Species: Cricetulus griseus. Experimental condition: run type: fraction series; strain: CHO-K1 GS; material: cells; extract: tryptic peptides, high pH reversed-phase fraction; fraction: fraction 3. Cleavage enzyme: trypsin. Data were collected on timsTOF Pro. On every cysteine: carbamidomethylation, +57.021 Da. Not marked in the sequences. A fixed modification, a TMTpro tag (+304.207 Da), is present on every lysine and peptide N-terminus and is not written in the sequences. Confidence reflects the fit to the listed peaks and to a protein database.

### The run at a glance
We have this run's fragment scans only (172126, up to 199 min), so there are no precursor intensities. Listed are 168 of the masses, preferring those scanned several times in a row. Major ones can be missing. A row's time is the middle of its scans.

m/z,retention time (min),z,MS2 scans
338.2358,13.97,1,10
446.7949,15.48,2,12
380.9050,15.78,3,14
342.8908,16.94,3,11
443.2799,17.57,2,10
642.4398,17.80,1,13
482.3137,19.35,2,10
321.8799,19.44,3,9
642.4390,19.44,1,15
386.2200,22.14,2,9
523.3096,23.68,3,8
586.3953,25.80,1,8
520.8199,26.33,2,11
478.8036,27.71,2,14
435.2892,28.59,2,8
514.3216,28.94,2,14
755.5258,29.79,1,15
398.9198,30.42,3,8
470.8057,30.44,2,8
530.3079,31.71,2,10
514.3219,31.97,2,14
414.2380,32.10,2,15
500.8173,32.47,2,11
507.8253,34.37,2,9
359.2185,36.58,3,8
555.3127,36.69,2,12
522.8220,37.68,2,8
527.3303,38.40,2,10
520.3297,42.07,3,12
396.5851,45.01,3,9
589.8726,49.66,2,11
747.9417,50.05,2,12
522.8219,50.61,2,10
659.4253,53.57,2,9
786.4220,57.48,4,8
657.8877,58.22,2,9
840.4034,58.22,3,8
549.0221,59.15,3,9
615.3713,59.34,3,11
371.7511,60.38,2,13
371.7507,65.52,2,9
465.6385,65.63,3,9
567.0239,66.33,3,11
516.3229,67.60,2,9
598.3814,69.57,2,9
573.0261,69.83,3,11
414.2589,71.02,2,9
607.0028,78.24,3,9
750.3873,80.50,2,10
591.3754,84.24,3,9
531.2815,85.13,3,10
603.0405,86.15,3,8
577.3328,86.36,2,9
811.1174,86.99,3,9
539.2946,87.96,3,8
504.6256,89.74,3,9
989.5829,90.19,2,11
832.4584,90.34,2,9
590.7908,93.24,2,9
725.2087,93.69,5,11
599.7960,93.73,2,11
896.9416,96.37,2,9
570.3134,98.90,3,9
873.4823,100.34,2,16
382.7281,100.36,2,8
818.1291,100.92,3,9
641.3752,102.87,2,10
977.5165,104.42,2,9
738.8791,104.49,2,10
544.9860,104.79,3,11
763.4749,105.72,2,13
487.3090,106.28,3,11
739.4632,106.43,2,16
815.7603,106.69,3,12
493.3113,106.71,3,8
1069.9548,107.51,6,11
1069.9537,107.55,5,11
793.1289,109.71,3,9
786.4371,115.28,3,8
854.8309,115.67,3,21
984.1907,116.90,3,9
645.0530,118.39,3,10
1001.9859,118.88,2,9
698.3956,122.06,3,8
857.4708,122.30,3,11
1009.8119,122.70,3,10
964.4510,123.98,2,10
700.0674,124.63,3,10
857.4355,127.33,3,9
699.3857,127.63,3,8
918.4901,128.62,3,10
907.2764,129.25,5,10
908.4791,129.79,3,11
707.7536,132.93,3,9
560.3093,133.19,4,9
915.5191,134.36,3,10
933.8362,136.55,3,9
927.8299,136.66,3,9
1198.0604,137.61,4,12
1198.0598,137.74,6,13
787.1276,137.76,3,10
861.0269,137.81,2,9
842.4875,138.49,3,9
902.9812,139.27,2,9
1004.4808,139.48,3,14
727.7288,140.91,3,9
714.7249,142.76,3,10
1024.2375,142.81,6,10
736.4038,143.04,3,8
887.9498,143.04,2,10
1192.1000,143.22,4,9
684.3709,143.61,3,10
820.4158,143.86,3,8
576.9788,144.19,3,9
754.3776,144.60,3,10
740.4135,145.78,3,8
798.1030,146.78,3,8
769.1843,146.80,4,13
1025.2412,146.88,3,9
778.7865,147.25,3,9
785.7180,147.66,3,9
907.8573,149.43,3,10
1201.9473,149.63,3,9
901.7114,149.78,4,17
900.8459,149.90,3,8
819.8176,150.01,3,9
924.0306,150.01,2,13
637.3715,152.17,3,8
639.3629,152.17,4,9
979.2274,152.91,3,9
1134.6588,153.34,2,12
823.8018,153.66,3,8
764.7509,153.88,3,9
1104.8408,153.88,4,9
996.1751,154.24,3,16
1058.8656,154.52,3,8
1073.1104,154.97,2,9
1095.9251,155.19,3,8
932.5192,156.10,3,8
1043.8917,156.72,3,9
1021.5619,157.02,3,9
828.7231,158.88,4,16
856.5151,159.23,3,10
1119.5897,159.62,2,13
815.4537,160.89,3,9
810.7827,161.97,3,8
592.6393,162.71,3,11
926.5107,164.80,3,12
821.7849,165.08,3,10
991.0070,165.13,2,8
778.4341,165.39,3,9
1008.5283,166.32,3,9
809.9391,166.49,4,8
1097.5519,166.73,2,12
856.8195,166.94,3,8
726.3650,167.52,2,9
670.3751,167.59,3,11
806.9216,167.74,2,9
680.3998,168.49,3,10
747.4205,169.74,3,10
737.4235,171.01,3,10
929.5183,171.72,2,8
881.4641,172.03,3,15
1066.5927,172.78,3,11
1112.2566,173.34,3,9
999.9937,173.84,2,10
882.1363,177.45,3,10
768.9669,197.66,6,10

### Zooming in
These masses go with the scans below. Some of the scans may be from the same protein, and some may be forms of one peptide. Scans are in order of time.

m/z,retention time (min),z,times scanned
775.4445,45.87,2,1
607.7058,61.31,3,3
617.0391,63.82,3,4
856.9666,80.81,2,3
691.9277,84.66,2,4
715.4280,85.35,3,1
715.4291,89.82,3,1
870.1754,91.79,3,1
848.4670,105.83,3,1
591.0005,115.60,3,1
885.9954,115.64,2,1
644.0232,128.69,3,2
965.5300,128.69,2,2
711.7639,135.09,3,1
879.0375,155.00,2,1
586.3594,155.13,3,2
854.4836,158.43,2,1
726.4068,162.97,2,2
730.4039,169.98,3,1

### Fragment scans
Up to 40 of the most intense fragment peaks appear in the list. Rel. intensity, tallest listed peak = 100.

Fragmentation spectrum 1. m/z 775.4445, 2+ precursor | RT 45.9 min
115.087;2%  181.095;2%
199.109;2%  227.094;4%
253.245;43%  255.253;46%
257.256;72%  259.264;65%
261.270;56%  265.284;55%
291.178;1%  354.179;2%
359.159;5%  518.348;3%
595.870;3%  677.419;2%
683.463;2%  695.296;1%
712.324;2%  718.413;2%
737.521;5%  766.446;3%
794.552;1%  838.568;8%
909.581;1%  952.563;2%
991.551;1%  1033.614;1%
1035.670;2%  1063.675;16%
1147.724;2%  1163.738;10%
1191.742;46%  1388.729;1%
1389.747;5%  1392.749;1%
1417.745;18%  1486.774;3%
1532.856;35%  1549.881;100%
Peak assignments: precursor at 1549.881 | b5 at 1191.742 | b4 at 1063.675 | a5 at 1163.738 | b2 at 838.568 | y3 at 359.159 | b1 at 737.521 | precursor-H2O^2 at 766.446 | y6 at 712.324 | y6-NH3 at 695.296
Candidate peptides: {"KTPQQPEN": "30%"}

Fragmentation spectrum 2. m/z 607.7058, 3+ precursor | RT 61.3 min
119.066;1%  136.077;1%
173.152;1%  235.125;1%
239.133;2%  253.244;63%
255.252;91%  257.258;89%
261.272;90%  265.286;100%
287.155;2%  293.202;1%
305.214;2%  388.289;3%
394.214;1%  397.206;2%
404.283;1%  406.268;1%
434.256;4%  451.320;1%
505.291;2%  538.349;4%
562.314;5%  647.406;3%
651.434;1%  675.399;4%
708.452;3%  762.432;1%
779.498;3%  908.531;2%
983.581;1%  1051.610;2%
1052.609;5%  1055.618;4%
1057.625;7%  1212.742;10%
Peak assignments: cleaved tag at 305.214 | y1 at 451.320 | b1 at 404.283 | immonium Y at 136.077
Candidate peptides: {"VKNQYEK": "90%"}

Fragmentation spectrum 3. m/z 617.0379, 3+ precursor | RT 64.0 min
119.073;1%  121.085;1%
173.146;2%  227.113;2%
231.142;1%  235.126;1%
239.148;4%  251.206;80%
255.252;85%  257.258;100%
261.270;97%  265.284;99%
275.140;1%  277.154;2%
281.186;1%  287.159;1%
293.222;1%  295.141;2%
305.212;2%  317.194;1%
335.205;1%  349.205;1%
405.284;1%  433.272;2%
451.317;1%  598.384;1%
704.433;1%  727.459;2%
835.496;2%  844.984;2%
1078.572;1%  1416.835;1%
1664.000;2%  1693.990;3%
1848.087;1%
Peak assignments: b1 at 433.272 | cleaved tag at 305.212 | y1 at 451.317 | y2 at 598.384 | a1 at 405.284 | y6 at 1416.835
Candidate peptides: {"QKQEEFK": "90%"}

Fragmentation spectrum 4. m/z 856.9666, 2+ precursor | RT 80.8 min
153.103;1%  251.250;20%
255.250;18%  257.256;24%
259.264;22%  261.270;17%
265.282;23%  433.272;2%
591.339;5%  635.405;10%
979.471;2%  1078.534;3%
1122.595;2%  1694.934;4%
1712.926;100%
Peak assignments: precursor at 1712.926 | y3 at 635.405 | b3 at 591.339 | b7 at 1078.534 | b6 at 979.471 | b1 at 433.272 | y7 at 1122.595
Candidate peptides: {"QGTPMCVPSK": "90%"}

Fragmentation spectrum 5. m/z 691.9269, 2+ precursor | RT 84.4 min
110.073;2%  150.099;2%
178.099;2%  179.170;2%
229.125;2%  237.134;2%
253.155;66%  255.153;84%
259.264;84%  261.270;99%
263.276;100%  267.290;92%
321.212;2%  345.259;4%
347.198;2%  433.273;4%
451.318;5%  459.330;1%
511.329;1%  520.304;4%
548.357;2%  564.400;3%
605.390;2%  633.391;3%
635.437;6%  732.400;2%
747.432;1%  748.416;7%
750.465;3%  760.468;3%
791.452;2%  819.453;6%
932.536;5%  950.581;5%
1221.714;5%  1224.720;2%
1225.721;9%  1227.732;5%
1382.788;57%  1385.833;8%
Peak assignments: b4 at 748.416 | y3 at 635.437 | b5 at 819.453 | b6 at 932.536 | y1 at 451.318 | y6 at 950.581 | b1 at 433.273 | b2 at 520.304 | b3 at 633.391 | y4 at 750.465 | y2 at 564.400 | a3 at 605.390 | a5 at 791.452
Candidate peptides: {"QSIDALK": "90%"}

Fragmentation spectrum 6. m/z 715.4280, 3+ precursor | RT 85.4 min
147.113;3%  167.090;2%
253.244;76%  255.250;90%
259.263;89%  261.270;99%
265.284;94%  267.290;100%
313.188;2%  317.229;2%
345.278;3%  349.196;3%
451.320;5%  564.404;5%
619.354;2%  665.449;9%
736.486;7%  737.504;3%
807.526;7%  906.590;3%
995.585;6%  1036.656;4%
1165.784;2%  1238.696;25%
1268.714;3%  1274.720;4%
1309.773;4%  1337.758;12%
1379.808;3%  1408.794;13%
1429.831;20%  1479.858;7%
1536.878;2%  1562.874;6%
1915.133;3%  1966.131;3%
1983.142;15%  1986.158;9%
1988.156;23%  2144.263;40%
Peak assignments: precursor at 2144.263 | b6 at 1238.696 | b8 at 1408.794 | b7 at 1337.758 | y3 at 665.449 | y4 at 736.486 | b9 at 1479.858 | y5 at 807.526 | b10-H2O at 1562.874 | y2 at 564.404 | y1 at 451.320 | b1 at 737.504 | y6 at 906.590
Candidate peptides: {"KSPDSDVAATLK": "90%"}

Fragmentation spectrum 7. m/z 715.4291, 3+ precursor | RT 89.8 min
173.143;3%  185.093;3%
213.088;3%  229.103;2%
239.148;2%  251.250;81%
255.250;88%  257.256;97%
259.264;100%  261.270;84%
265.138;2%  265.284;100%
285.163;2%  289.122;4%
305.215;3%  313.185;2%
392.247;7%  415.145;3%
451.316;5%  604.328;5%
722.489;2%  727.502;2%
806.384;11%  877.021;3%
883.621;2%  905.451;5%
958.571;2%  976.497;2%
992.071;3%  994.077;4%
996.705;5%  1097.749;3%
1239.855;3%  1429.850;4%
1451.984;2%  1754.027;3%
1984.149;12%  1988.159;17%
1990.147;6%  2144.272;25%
Peak assignments: precursor at 2144.272 | b5 at 806.384 | b1 at 392.247 | b3 at 604.328 | b6 at 905.451 | y1 at 451.316 | y3 at 996.705 | y11^2 at 877.021 | y4 at 1097.749 | cleaved tag at 305.215 | b7 at 976.497 | y2 at 883.621
Candidate peptides: {"SPDSDVAATLKK": "90%"}

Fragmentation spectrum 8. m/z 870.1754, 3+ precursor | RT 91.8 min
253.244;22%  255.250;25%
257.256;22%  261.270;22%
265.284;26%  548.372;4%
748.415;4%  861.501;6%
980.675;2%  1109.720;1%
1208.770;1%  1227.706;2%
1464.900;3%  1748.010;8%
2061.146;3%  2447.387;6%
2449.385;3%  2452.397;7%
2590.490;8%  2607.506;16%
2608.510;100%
Peak assignments: precursor at 2608.510 | y10 at 1748.010 | b5 at 861.501 | y2 at 548.372 | b4 at 748.415 | b13 at 2061.146 | y7 at 1464.900 | y3 at 980.675 | y4 at 1109.720
Candidate peptides: {"LSENIPADQQVEKPK": "90%"}

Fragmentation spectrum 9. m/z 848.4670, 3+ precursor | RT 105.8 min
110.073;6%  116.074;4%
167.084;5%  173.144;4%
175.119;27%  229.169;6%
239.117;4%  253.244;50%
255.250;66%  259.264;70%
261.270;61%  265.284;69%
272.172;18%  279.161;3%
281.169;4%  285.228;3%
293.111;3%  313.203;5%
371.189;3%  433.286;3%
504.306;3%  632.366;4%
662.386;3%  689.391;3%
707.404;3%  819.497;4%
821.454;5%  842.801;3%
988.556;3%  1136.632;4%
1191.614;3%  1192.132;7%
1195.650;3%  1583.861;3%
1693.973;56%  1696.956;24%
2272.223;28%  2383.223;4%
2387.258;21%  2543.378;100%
Peak assignments: precursor at 2543.378 | b15 at 2272.223 | y1 at 175.119 | y2 at 272.172 | y4 at 819.497 | b3 at 632.366 | b15^2 at 1136.632 | b2 at 504.306 | b4 at 689.391 | precursor-NH3^3 at 842.801
Candidate peptides: {"AQQGLNAALFYENKDPR": "75%"}

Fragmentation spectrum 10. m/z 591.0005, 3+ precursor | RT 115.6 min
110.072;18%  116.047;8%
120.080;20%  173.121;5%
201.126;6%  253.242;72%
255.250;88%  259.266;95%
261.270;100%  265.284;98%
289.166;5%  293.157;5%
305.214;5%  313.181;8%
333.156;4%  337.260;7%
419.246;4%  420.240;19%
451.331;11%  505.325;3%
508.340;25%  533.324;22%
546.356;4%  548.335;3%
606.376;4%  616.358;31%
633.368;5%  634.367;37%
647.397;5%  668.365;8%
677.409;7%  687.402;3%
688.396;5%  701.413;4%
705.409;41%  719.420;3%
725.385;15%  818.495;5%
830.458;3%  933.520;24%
Peak assignments: b4 at 705.409 | b3 at 634.367 | b3-H2O at 616.358 | y2 at 508.340 | b6 at 933.520 | b2 at 533.324 | b1 at 420.240 | y4 at 725.385 | y3 at 668.365 | a4 at 677.409 | cleaved tag at 305.214 | b5 at 818.495 | a3 at 606.376 | a2 at 505.325 | b4-H2O at 687.402
Candidate peptides: {"DITALDLGCGK": "99%"}

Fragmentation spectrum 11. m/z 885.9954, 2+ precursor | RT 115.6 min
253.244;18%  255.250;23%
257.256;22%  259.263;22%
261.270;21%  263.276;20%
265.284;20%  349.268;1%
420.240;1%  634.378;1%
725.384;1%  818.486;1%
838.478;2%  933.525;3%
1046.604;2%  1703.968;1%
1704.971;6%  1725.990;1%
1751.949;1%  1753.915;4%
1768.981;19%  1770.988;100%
The same neutral mass as scan 10, at another charge and at about the same time. Recurring here: scan 10's b1, b3, b5, b6 and y4.
Peak assignments: precursor at 1770.988 | b6 at 933.525 | y5 at 838.478 | b7 at 1046.604 | y4 at 725.384 | b1 at 420.240 | b3 at 634.378 | b5 at 818.486
Candidate peptides: {"DITALDLGCGK": "90%"}

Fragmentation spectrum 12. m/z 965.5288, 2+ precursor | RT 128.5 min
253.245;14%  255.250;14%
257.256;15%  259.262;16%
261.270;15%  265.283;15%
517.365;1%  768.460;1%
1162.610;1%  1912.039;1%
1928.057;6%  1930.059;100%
Peak assignments: precursor at 1930.059 | b2 at 517.365 | y4 at 768.460 | b8 at 1162.610
Candidate peptides: {"LVCADIADVSMK": "60%"}

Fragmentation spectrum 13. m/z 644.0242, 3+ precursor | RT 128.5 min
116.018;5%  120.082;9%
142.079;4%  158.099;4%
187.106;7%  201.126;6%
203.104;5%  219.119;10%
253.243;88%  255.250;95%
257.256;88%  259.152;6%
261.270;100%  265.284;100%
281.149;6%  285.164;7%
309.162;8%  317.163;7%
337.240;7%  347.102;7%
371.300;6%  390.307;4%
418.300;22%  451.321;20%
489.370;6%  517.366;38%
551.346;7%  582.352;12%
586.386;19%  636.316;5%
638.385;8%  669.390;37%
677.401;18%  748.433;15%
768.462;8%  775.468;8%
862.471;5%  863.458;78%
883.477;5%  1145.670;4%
Peak assignments: b5 at 863.458 | b2 at 517.366 | y3 at 669.390 | b1 at 418.300 | y1 at 451.321 | b3 at 677.401 | b4 at 748.433 | y2 at 582.352 | y4 at 768.462 | internal-CAD at 347.102 | a2 at 489.370 | y5 at 883.477 | a1 at 390.307
Candidate peptides: {"LVCADIADVSMK": "99%"}

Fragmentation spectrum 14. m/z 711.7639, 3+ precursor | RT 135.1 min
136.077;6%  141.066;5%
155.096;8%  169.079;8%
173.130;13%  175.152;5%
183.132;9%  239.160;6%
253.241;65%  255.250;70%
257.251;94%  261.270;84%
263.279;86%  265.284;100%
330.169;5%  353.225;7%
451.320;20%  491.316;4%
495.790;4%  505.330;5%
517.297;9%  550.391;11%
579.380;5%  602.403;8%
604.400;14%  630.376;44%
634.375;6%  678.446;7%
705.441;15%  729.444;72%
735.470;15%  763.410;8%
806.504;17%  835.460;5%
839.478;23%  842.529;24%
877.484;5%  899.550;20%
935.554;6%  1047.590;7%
Peak assignments: b4 at 729.444 | b3 at 630.376 | b5 at 842.529 | y1 at 451.320 | b6 at 899.550 | y5 at 806.504 | y4 at 735.470 | y2 at 550.391 | b2 at 517.297 | y3 at 678.446 | y6 at 935.554
Candidate peptides: {"DPIVIGVTVEAGQVK": "99%"}

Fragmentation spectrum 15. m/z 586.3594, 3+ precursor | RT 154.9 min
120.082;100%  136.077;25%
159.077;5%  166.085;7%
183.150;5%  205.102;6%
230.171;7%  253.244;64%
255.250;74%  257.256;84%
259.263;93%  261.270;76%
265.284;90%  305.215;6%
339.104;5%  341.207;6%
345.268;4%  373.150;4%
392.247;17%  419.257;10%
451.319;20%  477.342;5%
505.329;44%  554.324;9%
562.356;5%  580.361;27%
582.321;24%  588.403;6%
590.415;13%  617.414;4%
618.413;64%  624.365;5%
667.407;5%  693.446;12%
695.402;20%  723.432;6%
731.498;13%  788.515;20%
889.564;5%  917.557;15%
Peak assignments: immonium F at 120.082 | b3 at 618.413 | b2 at 505.329 | y2 at 580.361 | y1 at 451.319 | b5 at 788.515 | b1 at 392.247 | b6 at 917.557 | b4 at 731.498 | a3 at 590.415 | y3 at 693.446 | cleaved tag at 305.215 | y2-H2O at 562.356 | a6 at 889.564
Candidate peptides: {"SILIGEFLEK": "99%"}

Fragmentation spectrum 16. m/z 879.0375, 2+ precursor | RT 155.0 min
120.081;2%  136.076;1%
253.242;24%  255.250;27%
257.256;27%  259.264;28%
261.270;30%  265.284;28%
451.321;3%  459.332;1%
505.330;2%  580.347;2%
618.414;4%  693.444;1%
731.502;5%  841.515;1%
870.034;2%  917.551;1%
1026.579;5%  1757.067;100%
Same neutral mass as scan 15, in a different charge state and at about the same time. Shared peaks include scan 15's b2, b3, b4, b6, y1 and y3.
Peak assignments: precursor at 1757.067 | b4 at 731.502 | y6 at 1026.579 | b3 at 618.414 | y1 at 451.321 | immonium F at 120.081 | precursor-H2O^2 at 870.034 | b2 at 505.330 | y3 at 693.444 | b6 at 917.551
Candidate peptides: {"SILIGEFLEK": "90%"}

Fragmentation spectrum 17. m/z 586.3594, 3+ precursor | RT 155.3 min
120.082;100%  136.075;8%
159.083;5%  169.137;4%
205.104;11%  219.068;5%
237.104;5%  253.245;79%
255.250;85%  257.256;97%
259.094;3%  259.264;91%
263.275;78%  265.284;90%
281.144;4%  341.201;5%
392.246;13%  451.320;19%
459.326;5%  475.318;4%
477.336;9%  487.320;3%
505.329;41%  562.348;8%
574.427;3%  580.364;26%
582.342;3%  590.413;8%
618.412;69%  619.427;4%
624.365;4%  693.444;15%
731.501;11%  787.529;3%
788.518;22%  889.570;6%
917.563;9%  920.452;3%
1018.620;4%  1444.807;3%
The same precursor as scan 15 and at about the same time. The peaks in common include scan 15's b2, b3, b4, b5, b6, y1, y2 and y3.
Peak assignments: immonium F at 120.082 | b3 at 618.412 | b2 at 505.329 | y2 at 580.364 | b5 at 788.518 | y1 at 451.320 | y3 at 693.444 | b1 at 392.246 | b4 at 731.501 | a2 at 477.336 | b6 at 917.563 | y2-H2O at 562.348 | a3 at 590.413 | a6 at 889.570 | b2-H2O at 487.320
Candidate peptides: {"SILIGEFLEK": "99%"}

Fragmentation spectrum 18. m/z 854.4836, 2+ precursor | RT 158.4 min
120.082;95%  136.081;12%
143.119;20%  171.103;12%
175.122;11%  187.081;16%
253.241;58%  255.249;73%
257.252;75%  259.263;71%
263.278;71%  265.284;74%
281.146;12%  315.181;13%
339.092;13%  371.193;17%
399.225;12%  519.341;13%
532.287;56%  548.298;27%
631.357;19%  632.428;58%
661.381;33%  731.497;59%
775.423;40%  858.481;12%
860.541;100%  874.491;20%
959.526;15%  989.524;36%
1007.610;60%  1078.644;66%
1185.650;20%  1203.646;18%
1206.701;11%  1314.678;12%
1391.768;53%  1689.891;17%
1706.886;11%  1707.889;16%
Peak assignments: b5 at 860.541 | immonium F at 120.082 | b7 at 1078.644 | b6 at 1007.610 | b4 at 731.497 | b3 at 632.428 | b10 at 1391.768 | b2 at 519.341 | b8 at 1206.701
Candidate peptides: {"TIIVEFAQQGLNA": "99%"}

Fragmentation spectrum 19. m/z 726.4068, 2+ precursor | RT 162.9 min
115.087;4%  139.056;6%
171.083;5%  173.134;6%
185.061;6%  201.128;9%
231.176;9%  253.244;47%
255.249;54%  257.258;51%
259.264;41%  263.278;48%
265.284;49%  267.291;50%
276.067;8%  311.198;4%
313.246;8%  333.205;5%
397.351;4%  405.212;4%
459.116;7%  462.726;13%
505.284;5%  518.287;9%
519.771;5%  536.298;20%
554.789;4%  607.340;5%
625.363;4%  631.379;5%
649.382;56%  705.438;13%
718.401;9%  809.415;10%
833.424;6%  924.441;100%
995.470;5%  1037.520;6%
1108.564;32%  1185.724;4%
Peak assignments: b6 at 924.441 | b4 at 649.382 | b8 at 1108.564 | b3 at 536.298 | b5 at 809.415 | b3-H2O at 518.287 | b7 at 1037.520 | b4-H2O at 631.379
Candidate peptides: {"GSSLCDIAILV": "99%"}

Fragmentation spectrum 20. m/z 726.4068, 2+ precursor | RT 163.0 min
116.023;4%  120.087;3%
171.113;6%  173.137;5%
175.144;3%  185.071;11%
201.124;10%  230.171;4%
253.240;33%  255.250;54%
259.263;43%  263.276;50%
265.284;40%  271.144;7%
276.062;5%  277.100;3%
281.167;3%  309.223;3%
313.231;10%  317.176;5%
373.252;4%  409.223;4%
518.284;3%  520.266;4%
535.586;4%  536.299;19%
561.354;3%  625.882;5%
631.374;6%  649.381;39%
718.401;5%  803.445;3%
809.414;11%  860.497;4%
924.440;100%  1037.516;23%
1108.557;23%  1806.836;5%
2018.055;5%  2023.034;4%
Same precursor as scan 19 and at about the same time. Shared peaks include scan 19's b3, b4, b5, b6, b7 and b8.
Peak assignments: b6 at 924.440 | b4 at 649.381 | b7 at 1037.516 | b8 at 1108.557 | b3 at 536.299 | b5 at 809.414 | b4-H2O at 631.374 | b3-H2O at 518.284 | y7 at 803.445
Candidate peptides: {"GSSLCDIAILV": "99%"}

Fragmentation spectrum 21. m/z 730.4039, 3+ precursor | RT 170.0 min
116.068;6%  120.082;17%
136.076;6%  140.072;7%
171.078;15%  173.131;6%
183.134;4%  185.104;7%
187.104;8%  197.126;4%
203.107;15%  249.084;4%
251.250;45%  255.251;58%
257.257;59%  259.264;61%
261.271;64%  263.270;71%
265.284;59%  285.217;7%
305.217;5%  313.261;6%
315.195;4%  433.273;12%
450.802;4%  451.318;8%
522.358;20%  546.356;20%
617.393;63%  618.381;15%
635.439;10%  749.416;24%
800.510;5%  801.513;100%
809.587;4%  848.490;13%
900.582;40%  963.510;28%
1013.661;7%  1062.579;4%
Peak assignments: b6 at 963.510 | b4 at 749.416 | y2 at 522.358 | immonium F at 120.082 | b3 at 618.381 | b5 at 848.490 | y3 at 635.439 | y1 at 451.318 | b7 at 1062.579
Candidate peptides: {"VVDMVDVTEDFLAK": "99%"}

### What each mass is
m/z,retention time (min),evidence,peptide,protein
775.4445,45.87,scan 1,KTPQQPEN (only a guess),"Eif5b, if the peptide is right"
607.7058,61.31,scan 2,VKNQYEK,Eif5b
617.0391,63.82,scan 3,QKQEEFK,Eif5b
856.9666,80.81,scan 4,QGTPMCVPSK,Eif5b
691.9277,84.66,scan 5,QSIDALK,Eif5b
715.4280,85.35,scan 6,KSPDSDVAATLK,Eif5b
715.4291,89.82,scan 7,SPDSDVAATLKK,Eif5b
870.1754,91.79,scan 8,LSENIPADQQVEKPK,Rnmt
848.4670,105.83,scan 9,AQQGLNAALFYENKDPR (uncertain),"Eif5b, if the peptide is right"
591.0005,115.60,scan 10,DITALDLGCGK,Rnmt
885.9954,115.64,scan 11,DITALDLGCGK,Rnmt
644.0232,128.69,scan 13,LVCADIADVSMK,Rnmt
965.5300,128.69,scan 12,LVCADIADVSMK (uncertain),"Rnmt, if the peptide is right"
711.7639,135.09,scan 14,DPIVIGVTVEAGQVK,Eif5b
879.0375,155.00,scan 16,SILIGEFLEK,Rnmt
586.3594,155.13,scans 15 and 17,SILIGEFLEK,Rnmt
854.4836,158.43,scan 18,TIIVEFAQQGLNA,Eif5b
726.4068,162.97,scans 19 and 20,GSSLCDIAILV,Eif5b
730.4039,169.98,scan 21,VVDMVDVTEDFLAK,Ntmt1

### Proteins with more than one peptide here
- Scans 2, 3, 4, 5, 6, 7, 14, 18, 19 and 20: 9 peptides of Eukaryotic translation initiation factor 5B (Eif5b, A0A8C2LV21). These scans cover residues 713-723, 763-775, 790-802, 912-918, 1076-1082, 1103-1127 and 1186-1192 of its 1217 residues. Scans 1 and 9 may belong here too.
- Scans 8, 10, 11, 13, 15, 16 and 17: 4 peptides of mRNA cap guanine-N(7) methyltransferase (Rnmt, A0A8C2QPL7). These scans cover residues 43-57, 163-172, 180-190 and 205-216 of its 458 residues. Scan 12 may belong here too.